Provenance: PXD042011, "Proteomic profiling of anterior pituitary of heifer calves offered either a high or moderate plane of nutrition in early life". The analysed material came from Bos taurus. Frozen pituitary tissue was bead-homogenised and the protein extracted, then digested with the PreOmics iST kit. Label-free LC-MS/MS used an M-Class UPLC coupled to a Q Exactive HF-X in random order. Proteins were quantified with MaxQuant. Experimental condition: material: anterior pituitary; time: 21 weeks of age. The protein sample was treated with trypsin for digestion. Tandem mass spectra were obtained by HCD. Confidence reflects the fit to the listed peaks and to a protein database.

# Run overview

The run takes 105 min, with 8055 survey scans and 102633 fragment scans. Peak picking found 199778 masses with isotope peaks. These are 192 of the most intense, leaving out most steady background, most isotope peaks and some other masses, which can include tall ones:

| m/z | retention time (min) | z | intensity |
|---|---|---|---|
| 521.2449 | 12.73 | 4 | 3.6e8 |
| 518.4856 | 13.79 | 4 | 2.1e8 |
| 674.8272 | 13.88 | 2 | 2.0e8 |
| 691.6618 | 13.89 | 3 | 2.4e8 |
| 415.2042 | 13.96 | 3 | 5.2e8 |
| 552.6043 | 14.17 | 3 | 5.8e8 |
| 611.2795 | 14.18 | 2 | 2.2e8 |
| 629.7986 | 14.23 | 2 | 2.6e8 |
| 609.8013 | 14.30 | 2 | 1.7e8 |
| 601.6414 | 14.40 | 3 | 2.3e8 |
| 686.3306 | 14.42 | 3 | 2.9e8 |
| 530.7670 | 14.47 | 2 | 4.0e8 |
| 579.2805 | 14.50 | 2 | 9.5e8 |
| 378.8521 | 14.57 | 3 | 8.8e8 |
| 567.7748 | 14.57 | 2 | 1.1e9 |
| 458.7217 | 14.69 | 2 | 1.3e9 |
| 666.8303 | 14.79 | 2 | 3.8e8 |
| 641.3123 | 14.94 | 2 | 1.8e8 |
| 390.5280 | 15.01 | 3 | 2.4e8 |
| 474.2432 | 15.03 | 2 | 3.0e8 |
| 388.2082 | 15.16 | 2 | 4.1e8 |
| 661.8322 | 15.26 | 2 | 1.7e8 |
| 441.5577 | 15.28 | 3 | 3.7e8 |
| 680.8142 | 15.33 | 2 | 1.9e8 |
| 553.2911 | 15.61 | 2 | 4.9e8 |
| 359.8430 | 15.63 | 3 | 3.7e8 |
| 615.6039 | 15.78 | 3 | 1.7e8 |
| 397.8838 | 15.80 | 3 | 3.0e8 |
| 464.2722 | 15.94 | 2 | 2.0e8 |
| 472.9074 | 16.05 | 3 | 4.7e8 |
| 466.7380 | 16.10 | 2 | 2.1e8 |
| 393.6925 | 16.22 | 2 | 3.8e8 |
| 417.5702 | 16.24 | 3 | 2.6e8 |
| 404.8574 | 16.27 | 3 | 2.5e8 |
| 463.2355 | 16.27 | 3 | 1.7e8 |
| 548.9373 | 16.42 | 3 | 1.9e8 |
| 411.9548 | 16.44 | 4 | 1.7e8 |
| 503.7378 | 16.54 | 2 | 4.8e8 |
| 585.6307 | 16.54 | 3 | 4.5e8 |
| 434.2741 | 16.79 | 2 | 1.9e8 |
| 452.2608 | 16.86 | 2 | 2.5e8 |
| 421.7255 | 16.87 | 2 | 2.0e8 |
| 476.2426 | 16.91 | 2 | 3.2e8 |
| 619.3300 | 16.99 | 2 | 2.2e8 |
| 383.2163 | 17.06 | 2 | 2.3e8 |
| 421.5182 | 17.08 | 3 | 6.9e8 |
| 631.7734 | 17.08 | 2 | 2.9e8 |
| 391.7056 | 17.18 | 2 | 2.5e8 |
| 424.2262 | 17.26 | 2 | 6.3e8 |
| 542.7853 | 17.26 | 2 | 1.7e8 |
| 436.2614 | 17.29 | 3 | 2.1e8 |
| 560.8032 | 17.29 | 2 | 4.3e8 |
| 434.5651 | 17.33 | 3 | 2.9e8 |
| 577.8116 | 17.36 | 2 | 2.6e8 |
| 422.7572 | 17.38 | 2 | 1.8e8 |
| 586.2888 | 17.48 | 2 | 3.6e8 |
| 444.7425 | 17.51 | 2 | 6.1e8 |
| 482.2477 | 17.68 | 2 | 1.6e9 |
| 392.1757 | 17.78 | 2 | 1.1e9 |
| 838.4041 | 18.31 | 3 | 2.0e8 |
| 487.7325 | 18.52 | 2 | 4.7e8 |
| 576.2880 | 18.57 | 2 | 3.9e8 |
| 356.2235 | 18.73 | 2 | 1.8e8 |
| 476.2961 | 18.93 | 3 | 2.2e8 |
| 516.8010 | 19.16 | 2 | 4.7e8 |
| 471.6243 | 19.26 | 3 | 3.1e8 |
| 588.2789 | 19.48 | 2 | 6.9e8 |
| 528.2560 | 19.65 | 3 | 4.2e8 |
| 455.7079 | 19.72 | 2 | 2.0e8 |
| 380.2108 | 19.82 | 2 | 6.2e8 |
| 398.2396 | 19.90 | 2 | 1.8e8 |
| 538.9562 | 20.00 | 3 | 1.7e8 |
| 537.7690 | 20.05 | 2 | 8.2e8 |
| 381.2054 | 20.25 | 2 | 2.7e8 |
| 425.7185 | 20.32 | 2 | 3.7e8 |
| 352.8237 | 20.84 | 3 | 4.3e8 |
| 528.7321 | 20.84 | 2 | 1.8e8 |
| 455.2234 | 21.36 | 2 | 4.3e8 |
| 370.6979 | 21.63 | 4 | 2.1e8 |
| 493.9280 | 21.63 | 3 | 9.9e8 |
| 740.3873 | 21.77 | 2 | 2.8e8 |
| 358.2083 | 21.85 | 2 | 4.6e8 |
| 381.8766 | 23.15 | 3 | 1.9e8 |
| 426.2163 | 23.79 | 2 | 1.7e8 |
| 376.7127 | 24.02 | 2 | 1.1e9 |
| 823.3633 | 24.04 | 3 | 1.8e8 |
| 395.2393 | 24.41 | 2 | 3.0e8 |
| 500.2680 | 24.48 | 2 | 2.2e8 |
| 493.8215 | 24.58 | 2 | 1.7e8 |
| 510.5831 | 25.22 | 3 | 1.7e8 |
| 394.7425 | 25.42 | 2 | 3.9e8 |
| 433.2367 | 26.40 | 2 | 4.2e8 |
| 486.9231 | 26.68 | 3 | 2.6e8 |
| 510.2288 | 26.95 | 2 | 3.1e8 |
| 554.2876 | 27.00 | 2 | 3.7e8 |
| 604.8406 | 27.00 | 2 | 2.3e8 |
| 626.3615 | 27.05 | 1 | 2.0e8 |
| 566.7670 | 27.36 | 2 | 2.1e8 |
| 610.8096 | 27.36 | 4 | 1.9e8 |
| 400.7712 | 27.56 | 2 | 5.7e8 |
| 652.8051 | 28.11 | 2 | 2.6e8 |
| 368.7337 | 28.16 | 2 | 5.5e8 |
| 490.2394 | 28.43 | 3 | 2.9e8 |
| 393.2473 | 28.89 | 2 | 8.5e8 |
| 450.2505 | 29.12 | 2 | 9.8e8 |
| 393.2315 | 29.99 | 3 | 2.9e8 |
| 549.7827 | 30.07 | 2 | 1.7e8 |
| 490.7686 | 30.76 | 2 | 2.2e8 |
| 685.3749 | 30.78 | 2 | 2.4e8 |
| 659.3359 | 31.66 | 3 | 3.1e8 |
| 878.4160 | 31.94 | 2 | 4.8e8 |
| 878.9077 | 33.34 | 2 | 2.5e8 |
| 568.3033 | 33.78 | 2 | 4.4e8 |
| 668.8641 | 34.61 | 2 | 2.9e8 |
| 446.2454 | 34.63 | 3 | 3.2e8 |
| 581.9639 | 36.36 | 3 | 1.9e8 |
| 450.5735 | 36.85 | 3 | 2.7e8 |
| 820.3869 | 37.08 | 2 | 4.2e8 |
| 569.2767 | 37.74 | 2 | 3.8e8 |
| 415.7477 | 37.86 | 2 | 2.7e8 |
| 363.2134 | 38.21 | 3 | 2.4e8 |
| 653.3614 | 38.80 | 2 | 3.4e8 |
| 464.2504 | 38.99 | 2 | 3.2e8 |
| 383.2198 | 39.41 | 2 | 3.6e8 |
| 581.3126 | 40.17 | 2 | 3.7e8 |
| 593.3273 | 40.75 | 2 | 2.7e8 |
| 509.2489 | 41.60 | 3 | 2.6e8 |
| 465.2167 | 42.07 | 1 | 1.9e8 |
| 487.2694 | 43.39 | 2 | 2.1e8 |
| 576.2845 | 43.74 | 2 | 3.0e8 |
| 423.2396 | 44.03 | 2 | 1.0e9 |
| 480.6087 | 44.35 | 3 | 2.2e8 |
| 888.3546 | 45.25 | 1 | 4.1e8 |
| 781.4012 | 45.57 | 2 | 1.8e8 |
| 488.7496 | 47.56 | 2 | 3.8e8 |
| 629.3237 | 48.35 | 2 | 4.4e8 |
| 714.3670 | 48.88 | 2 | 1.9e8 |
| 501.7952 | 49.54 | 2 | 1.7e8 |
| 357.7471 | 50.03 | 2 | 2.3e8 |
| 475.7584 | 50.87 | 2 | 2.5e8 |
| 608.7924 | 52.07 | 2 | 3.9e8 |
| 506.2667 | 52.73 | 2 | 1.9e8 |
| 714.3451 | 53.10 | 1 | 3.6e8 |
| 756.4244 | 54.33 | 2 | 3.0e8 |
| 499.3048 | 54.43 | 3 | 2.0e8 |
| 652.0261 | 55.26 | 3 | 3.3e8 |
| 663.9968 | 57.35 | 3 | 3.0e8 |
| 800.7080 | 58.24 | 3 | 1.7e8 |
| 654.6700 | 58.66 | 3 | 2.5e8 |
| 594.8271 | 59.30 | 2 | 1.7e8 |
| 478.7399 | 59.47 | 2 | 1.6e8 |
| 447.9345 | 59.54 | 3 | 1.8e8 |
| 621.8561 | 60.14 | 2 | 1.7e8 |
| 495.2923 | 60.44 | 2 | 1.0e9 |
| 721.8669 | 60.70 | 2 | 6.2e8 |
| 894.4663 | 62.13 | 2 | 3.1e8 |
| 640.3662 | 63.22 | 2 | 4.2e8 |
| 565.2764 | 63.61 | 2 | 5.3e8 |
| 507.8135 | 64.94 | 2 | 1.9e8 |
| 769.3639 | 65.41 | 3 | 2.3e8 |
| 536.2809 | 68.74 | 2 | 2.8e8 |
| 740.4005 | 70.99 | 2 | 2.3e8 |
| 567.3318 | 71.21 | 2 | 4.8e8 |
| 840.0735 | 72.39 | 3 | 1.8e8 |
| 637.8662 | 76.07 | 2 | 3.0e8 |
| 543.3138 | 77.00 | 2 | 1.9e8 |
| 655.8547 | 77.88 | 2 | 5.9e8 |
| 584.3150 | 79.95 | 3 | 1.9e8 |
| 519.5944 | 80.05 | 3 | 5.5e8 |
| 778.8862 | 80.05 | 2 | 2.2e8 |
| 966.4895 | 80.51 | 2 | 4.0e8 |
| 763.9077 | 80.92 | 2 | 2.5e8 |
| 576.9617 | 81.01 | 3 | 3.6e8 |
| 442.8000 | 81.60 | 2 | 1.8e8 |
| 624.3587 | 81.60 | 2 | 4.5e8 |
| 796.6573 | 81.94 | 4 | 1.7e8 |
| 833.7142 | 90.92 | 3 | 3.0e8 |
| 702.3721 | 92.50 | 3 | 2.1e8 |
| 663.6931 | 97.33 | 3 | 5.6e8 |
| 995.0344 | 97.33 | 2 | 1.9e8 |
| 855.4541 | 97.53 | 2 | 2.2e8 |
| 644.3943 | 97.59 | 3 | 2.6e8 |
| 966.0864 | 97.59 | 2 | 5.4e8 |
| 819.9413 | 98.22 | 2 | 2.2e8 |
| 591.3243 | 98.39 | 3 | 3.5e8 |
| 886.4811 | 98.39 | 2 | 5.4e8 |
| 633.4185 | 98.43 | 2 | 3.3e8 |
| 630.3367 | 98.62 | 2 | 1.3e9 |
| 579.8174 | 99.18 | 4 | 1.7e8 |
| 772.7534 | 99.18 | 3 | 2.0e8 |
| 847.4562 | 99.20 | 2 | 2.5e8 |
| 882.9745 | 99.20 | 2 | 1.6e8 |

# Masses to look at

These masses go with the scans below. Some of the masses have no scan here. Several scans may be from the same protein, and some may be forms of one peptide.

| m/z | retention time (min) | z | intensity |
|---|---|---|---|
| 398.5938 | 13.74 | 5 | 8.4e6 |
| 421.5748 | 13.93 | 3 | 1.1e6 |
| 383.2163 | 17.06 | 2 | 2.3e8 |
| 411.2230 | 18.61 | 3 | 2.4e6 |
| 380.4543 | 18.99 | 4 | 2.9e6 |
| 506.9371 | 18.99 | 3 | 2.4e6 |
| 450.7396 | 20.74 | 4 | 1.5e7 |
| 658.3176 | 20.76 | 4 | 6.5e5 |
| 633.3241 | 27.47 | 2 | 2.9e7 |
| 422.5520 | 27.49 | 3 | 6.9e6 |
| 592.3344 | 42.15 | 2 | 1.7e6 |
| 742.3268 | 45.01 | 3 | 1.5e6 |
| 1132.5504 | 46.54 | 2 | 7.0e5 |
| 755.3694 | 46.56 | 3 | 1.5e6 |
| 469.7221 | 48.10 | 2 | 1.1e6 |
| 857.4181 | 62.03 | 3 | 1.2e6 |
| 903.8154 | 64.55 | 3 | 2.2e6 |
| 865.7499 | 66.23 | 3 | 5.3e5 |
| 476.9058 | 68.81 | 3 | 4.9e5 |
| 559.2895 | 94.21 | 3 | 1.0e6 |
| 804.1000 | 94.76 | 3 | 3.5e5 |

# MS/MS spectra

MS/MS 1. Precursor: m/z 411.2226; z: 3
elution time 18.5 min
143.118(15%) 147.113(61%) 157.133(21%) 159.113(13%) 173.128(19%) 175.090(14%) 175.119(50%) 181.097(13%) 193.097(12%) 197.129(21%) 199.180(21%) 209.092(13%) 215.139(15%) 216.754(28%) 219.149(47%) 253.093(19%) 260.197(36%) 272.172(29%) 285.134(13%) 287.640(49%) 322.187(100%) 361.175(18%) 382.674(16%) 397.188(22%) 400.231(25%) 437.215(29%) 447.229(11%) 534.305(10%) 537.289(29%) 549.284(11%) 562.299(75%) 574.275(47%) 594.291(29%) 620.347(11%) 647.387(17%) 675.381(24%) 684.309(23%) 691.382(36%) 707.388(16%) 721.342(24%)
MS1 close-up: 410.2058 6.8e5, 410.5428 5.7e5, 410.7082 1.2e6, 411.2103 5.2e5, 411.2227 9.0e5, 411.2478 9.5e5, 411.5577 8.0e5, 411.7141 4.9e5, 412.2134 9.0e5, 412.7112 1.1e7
Suggested sequence: QPLGEGLHQPR
Chance of being right: 0.99
Protein: Neural proliferation, differentiation and control 1 (NPDC1, A0AAA9TY96)
Fragment matches: y(1) 175.119; b(2)-NH3 209.092; y(2) 272.172; y(3) 400.231; y(8)²⁺ 447.229; y(4) 537.289

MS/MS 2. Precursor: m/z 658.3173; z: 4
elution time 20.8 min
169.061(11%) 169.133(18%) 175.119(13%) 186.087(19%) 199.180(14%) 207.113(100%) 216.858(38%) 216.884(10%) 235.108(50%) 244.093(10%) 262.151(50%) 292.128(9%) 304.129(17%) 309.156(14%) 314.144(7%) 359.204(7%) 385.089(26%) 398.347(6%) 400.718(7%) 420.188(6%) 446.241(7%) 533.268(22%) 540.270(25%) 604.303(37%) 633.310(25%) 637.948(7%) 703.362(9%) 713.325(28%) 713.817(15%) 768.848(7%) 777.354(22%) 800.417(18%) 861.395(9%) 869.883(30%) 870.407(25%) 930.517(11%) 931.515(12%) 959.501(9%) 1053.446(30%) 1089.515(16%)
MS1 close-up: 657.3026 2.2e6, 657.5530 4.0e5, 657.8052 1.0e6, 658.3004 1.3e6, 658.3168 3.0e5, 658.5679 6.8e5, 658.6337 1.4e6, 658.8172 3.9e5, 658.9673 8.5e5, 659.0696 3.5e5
Suggested sequence: DFEKPEGPRPANSSSSGSPVASSPSR
Chance of being right: 0.90
Protein: Golgi brefeldin A resistant guanine nucleotide exchange factor 1 (GBF1, A0ABI0NXB0)
Fragment matches: y(1) 175.119; a(2) 235.108; y(2) 262.151; b(5)²⁺ 309.156; y(3) 359.204; y(8)²⁺ 400.718; y(4) 446.241; y(5) 533.268; y(6) 604.303; y(7) 703.362; y(8) 800.417

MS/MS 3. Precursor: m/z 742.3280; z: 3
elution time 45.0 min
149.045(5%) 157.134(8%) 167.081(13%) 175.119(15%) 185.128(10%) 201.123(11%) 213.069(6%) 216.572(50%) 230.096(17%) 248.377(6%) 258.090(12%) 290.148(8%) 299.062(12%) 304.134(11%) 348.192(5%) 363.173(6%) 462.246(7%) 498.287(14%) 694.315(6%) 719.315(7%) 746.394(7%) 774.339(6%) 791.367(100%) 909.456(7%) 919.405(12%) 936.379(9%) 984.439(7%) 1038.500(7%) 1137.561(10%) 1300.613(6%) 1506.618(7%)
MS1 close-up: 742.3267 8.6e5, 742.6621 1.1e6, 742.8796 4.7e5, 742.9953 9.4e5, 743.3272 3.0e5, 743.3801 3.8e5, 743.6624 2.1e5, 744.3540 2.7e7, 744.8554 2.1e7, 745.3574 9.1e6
Suggested sequence: C(cam)PPGAHVC(cam)GPC(cam)LQPFQEDR
Chance of being right: 0.90
Protein: Neural proliferation, differentiation and control 1 (NPDC1, A0AAA9TY96)
Fragment matches: y(1) 175.119; a(2) 230.096; b(2) 258.090; y(2) 290.148; internal-PGAHV 462.246; y(5) 694.315; b(7) 719.315; y(6)-NH3 774.339; y(6) 791.367; b(9) 936.379; y(17)²⁺ 984.439; y(12) 1506.618

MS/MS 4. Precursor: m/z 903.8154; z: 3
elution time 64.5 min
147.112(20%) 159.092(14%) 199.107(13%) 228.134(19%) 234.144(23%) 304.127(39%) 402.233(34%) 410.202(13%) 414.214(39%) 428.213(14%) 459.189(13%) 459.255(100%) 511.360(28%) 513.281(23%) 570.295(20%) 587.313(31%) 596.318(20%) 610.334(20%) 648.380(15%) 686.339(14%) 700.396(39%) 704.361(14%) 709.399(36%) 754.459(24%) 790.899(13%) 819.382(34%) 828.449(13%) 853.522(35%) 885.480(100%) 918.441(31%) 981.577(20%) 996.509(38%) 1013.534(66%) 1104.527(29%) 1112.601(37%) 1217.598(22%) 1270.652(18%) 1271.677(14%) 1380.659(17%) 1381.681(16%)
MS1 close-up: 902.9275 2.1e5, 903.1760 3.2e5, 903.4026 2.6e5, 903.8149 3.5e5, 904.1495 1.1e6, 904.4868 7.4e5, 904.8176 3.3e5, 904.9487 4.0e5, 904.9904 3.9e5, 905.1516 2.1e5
Suggested sequence: KLGLVGWVQNTDQGTVQGQLQGPASK
Chance of being right: 0.99
Protein: Acylphosphatase-1 (ACYP1, P41500)
Fragment matches: y(1) 147.112; Imm-W 159.092; internal-VQ 228.134; y(2) 234.144; y(4) 402.233; internal-WVQ 414.214; y(5) 459.255; b(5) 511.360; y(6) 587.313; y(7) 700.396; b(7) 754.459; b(15)-NH3²⁺ 790.899; y(8) 828.449; b(8) 853.522; y(9) 885.480; b(9) 981.577; y(10)-NH3 996.509; y(10) 1013.534; y(11) 1112.601

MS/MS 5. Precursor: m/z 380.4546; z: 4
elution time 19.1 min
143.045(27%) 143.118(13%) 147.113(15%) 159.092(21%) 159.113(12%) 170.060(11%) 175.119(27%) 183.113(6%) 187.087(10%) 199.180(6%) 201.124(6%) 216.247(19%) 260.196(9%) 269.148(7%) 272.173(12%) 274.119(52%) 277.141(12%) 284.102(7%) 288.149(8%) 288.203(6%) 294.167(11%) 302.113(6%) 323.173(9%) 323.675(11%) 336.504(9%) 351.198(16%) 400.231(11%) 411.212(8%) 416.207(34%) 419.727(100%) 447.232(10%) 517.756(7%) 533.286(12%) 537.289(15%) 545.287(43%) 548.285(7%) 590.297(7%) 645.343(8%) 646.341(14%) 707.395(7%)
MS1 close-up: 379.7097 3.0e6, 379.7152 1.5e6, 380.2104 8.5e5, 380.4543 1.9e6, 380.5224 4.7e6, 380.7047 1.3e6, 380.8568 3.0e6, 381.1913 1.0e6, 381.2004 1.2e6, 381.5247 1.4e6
Against scan 1, this peptide measures about 287.14 Da heavier. Recurring here: that scan's y(1), y(2), y(3), y(4) and y(8)²⁺.
Suggested sequence: MRQPLGEGLHQPR
Chance of being right: 0.99
Protein: Neural proliferation, differentiation and control 1 (NPDC1, A0AAA9TY96)
Fragment matches: y(1) 175.119; y(4)²⁺ 269.148; y(2) 272.173; b(2) 288.149; y(3) 400.231; b(3) 416.207; y(8)²⁺ 447.232; y(4) 537.289; y(6) 707.395

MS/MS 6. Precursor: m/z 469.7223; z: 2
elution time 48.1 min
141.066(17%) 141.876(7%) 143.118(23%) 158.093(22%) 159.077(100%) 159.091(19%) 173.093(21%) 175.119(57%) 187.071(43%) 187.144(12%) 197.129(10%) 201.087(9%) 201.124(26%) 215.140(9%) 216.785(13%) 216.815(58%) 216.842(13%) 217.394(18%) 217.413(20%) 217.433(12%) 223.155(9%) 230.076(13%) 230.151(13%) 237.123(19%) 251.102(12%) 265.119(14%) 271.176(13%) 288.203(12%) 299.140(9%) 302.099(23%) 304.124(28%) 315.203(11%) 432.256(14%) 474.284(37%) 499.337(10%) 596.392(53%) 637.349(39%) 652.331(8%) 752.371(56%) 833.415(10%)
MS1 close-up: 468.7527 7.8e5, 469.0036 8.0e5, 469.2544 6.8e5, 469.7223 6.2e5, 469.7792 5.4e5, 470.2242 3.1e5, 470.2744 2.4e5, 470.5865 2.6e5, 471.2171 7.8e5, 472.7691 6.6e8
Suggested sequence: DADYWLR
Chance of being right: 0.99
Protein: Phosphatidylinositol 4-kinase type 2 (PI4K2A, A6QLN5)
Fragment matches: y(1)-NH3 158.093; a(2) 159.077; Imm-W 159.091; y(1) 175.119; b(2) 187.071; y(2)-NH3 271.176; y(2) 288.203; b(3) 302.099; y(3) 474.284; y(4) 637.349; y(5) 752.371

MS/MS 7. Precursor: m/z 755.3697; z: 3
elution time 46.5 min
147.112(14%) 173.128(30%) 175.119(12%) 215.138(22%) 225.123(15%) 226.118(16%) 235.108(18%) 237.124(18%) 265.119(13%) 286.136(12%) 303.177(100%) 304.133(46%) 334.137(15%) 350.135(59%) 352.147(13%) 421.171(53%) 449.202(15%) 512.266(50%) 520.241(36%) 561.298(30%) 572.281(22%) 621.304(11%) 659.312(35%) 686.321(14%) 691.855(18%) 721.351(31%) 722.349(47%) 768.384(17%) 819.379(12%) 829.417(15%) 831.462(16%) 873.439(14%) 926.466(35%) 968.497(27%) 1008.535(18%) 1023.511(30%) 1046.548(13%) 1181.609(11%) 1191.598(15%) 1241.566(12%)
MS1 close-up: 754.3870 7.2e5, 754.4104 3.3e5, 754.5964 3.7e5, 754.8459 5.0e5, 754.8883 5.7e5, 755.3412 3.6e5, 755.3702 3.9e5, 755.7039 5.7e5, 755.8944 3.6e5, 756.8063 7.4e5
Suggested sequence: ADYAVPQGPSSPAPPGISPGDQR
Chance of being right: 0.99
Protein: Neural proliferation, differentiation and control 1 (NPDC1, A0AAA9TY96)
Fragment matches: y(1) 175.119; internal-PQ 226.118; internal-YA 235.108; y(2) 303.177; b(3) 350.135; b(4) 421.171; internal-DYAV 449.202; y(10)²⁺ 512.266; b(5) 520.241; y(5) 572.281; y(6) 659.312; y(8) 829.417; y(9) 926.466; y(10) 1023.511; y(12) 1191.598; b(13) 1241.566

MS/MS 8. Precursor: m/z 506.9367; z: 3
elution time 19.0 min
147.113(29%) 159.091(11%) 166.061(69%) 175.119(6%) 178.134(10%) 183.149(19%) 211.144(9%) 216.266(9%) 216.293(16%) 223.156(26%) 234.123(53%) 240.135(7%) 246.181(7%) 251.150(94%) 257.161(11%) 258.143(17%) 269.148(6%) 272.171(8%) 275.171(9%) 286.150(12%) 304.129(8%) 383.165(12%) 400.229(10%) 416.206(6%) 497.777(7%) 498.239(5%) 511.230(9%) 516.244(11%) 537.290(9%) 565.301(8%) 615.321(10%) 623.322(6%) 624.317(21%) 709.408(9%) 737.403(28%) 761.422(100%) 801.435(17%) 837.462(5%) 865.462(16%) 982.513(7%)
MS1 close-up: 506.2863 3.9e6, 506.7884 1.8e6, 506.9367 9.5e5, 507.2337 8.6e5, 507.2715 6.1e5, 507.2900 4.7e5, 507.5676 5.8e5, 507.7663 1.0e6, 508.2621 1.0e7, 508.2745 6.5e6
Same neutral mass as scan 5, in a different charge state and at about the same time. Recurring here: that scan's b(3), y(1), y(2), y(3), y(4) and y(4)²⁺.
Suggested sequence: MRQPLGEGLHQPR
Chance of being right: 0.90
Protein: Neural proliferation, differentiation and control 1 (NPDC1, A0AAA9TY96)
Fragment matches: y(1) 175.119; y(4)²⁺ 269.148; y(2) 272.171; y(3) 400.229; b(3) 416.206; y(4) 537.290; b(11)-H2O²⁺ 615.321; b(11)²⁺ 624.317; b(9) 982.513

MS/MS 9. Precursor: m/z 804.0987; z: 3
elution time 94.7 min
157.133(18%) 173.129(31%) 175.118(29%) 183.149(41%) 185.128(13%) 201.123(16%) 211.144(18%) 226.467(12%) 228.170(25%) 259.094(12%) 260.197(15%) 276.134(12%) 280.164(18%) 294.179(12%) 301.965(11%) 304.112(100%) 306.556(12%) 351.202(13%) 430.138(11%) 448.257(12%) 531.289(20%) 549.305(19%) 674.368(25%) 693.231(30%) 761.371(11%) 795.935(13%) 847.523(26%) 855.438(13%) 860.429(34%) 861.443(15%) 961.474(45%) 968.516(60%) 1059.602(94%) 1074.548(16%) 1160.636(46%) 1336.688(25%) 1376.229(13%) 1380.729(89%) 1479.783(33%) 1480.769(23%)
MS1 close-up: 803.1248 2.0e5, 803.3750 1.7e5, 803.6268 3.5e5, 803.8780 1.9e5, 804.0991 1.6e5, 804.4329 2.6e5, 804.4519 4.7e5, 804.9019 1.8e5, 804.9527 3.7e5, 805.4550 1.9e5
Suggested sequence: TVEFQHIIPISAITGEGIDELK
Chance of being right: 0.90
Protein: GTP-binding protein 10 (GTPBP10, Q3MHG6)
Fragment matches: a(2) 173.129; b(2) 201.123; y(2) 260.197; y(6) 674.368; b(15)-NH3²⁺ 795.935; b(7) 855.438; y(8) 860.429; y(9) 961.474; b(8) 968.516; y(10) 1074.548; b(10)-H2O 1160.636

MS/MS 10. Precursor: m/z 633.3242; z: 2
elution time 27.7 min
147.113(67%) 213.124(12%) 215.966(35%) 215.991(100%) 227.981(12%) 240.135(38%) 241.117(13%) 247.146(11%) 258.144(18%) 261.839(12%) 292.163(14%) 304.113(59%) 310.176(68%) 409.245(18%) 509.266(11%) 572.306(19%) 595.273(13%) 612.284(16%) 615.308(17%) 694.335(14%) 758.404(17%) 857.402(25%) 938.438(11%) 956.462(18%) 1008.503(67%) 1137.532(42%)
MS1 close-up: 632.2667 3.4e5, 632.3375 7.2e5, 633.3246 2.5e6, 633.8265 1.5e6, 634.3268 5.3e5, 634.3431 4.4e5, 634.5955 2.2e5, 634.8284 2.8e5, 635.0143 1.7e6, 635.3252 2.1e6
Suggested sequence: KESYSVYVYK
Chance of being right: 0.99
Protein: Histone H2B type 1-K (H2BC12, Q2M2T1) (or a close relative)
Fragment matches: y(1) 147.113; b(2)-H2O 240.135; b(2)-NH3 241.117; b(2) 258.144; y(2)-H2O 292.163; y(2) 310.176; y(3) 409.245; y(4) 572.306; b(5) 595.273; b(6) 694.335; y(6) 758.404; b(7) 857.402; b(8) 956.462; y(8) 1008.503; y(9) 1137.532

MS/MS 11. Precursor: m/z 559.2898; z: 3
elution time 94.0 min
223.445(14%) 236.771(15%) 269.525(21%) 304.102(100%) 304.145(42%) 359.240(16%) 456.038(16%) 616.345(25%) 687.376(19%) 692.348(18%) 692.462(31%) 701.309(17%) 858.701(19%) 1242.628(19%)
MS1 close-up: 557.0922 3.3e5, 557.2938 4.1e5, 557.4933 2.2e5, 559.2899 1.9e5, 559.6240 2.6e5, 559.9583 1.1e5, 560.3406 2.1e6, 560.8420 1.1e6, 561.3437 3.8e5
Suggested sequence: LEEEIDFLAQELAR
Chance of being right: 0.60
Protein: Neural proliferation, differentiation and control 1 (NPDC1, A0AAA9TY96), if the peptide is right
Fragment matches: y(3) 359.240; y(5) 616.345; y(6) 687.376

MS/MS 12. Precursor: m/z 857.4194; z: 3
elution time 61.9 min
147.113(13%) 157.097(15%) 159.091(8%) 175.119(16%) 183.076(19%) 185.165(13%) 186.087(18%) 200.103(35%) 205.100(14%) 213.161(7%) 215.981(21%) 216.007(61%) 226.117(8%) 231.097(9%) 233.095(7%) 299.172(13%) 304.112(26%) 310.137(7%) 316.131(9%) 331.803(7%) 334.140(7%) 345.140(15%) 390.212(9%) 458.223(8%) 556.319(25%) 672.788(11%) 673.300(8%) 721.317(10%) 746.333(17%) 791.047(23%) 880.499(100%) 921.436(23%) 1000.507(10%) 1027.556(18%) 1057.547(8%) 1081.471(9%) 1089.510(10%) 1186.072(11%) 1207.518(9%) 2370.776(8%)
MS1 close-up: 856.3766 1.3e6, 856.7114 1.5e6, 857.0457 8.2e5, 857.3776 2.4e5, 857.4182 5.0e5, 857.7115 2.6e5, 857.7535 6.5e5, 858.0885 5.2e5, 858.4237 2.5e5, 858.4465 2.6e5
Suggested sequence: AQPPDYTFPSGSSAHFPQVPGGAVR
Chance of being right: 0.60
Protein: Phosphatidylinositol 4-kinase type 2 (PI4K2A, A6QLN5), if the peptide is right
Fragment matches: y(1) 175.119; b(2)-NH3 183.076; internal-GGA 186.087; b(2) 200.103; internal-PPD 310.137; y(6) 556.319; internal-PPDYTF 721.317; y(23)³⁺ 791.047; y(9) 880.499; y(23)²⁺ 1186.072

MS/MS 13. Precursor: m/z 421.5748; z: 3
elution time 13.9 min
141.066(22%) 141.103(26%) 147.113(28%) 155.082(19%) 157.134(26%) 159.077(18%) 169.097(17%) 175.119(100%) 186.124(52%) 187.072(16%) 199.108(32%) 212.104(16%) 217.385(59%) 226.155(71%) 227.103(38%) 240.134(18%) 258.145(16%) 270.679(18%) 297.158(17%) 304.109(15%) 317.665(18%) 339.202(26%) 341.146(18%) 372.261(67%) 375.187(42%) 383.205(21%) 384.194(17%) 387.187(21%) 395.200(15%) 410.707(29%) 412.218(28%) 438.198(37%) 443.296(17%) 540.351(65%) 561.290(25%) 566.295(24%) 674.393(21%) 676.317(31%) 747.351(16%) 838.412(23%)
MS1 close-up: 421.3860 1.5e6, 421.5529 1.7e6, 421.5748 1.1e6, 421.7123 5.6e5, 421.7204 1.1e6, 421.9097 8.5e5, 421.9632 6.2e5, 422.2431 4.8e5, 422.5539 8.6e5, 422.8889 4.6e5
Suggested sequence: (ac)-PEPAKSAPAPKK
Chance of being right: 0.75
Alternatives: PEPAK(ac)SAPAPKK (0.15)
Too few site-determining ions to place the modification firmly.
Protein: Histone H2B type 1-K (H2BC12, Q2M2T1) (or a close relative)
Fragment matches for the leading candidate: y(1) 147.113; internal-APA 240.134; y(5)²⁺ 270.679; b(6)-H2O²⁺ 317.665; y(3) 372.261; y(4) 443.296; y(5) 540.351

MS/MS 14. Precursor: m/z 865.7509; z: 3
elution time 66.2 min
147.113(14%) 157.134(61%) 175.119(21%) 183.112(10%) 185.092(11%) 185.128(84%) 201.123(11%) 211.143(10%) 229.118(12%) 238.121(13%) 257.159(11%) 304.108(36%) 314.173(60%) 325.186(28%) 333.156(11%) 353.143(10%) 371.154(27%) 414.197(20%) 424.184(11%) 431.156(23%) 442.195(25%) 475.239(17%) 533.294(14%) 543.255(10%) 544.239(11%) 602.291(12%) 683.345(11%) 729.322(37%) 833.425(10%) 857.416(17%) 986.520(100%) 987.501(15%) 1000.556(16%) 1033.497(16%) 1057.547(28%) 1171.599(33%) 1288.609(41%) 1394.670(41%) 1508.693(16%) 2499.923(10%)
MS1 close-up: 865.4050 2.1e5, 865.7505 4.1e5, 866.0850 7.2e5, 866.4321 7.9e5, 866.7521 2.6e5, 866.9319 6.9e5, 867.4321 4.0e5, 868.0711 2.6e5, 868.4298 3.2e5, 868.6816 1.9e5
Suggested sequence: ALEVGYEDPINPTYEATSAVYHR
Chance of being right: 0.90
Protein: Proline dehydrogenase (PRODH, G3N3Y2)
Fragment matches: a(2) 157.134; y(1) 175.119; b(2) 185.128; y(3)²⁺ 238.121; b(3) 314.173; internal-PIN 325.186; y(3) 475.239; y(7) 833.425; y(9) 1033.497; y(12) 1394.670; y(13) 1508.693

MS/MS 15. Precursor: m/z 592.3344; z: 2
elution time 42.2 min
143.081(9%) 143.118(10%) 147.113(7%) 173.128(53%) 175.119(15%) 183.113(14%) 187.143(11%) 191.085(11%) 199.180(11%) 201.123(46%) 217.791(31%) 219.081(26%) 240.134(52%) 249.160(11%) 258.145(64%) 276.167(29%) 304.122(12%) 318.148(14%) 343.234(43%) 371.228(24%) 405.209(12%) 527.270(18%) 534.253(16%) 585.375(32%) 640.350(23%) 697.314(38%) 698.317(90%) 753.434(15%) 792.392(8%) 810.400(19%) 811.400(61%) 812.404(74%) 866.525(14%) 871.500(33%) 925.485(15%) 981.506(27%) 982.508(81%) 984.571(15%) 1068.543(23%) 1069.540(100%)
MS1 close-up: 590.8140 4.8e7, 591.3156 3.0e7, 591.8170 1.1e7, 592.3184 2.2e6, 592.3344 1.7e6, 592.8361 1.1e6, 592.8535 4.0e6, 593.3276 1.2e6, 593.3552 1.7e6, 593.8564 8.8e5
Suggested sequence: SMVLLLHSQR
Chance of being right: 0.90
Protein: Teneurin-3 (TENM3, A0A3Q1LVP8)
Fragment matches: y(1) 175.119; a(2) 191.085; b(2) 219.081; b(3) 318.148; y(4) 527.270; y(5) 640.350; y(6) 753.434; y(7) 866.525
Probable second peptide in the scan: ISGLIYEETR, charge 2, m/z 590.81; its peaks: b(2) 201.123; b(3) 258.145; y(2) 276.167; b(4) 371.228; y(3) 405.209; y(4) 534.253; y(5) 697.314; y(6) 810.400

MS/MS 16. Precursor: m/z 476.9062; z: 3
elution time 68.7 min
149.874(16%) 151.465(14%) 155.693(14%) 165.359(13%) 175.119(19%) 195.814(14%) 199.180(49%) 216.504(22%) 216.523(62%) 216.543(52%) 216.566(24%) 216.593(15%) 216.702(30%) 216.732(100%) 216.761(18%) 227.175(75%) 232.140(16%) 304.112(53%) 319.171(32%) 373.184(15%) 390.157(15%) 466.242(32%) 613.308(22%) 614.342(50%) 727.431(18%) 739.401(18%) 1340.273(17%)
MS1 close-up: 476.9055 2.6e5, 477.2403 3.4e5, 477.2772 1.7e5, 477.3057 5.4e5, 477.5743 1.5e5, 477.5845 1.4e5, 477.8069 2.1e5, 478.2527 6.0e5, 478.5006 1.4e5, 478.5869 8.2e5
Suggested sequence: GWRDVTTFFSGR
Chance of being right: 0.90
Protein: ADP-ribosylation factor GTPase-activating protein 1 (ARFGAP1, Q0V8A7)
Fragment matches: y(1) 175.119; y(2) 232.140; y(3) 319.171; y(4) 466.242; y(5) 613.308

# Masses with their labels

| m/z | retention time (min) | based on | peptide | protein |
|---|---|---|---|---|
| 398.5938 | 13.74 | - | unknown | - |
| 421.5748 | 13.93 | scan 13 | (ac)-PEPAKSAPAPKK (site uncertain) | H2BC12 (or a close relative) |
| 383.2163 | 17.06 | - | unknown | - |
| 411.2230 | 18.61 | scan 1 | QPLGEGLHQPR | NPDC1 |
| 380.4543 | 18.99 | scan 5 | MRQPLGEGLHQPR | NPDC1 |
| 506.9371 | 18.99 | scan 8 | MRQPLGEGLHQPR | NPDC1 |
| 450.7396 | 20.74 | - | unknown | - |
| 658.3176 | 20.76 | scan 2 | DFEKPEGPRPANSSSSGSPVASSPSR | GBF1 |
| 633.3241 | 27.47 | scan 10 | KESYSVYVYK | H2BC12 (or a close relative) |
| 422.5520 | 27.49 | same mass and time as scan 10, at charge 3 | KESYSVYVYK | H2BC12 (or a close relative) |
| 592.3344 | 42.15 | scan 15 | SMVLLLHSQR | TENM3 |
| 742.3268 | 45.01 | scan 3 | C(cam)PPGAHVC(cam)GPC(cam)LQPFQEDR | NPDC1 |
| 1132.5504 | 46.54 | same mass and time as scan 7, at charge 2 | ADYAVPQGPSSPAPPGISPGDQR | NPDC1 |
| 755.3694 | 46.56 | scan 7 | ADYAVPQGPSSPAPPGISPGDQR | NPDC1 |
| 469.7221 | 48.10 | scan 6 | DADYWLR | PI4K2A |
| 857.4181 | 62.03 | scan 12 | AQPPDYTFPSGSSAHFPQVPGGAVR (uncertain) | PI4K2A, if the peptide is right |
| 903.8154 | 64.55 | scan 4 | KLGLVGWVQNTDQGTVQGQLQGPASK | ACYP1 |
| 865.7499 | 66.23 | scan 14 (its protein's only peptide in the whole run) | ALEVGYEDPINPTYEATSAVYHR | PRODH (rests on one peptide) |
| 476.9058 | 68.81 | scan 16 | GWRDVTTFFSGR | ARFGAP1 |
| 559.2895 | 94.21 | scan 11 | LEEEIDFLAQELAR (uncertain) | NPDC1, if the peptide is right |
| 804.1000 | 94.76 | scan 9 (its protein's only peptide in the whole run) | TVEFQHIIPISAITGEGIDELK | GTPBP10 (rests on one peptide) |

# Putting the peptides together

- Scans 1, 3, 5, 7 and 8: 4 peptides of Neural proliferation, differentiation and control 1 (NPDC1, A0AAA9TY96). These scans cover residues 56-74, 82-94 and 223-245 of its 324 residues. Scan 11 may belong here too.
- Scans 10 and 13: 2 peptides of Histone H2B type 1-K (H2BC12, Q2M2T1). These scans cover residues 2-13 and 35-44 of its 126 residues. Each could also come from a close relative.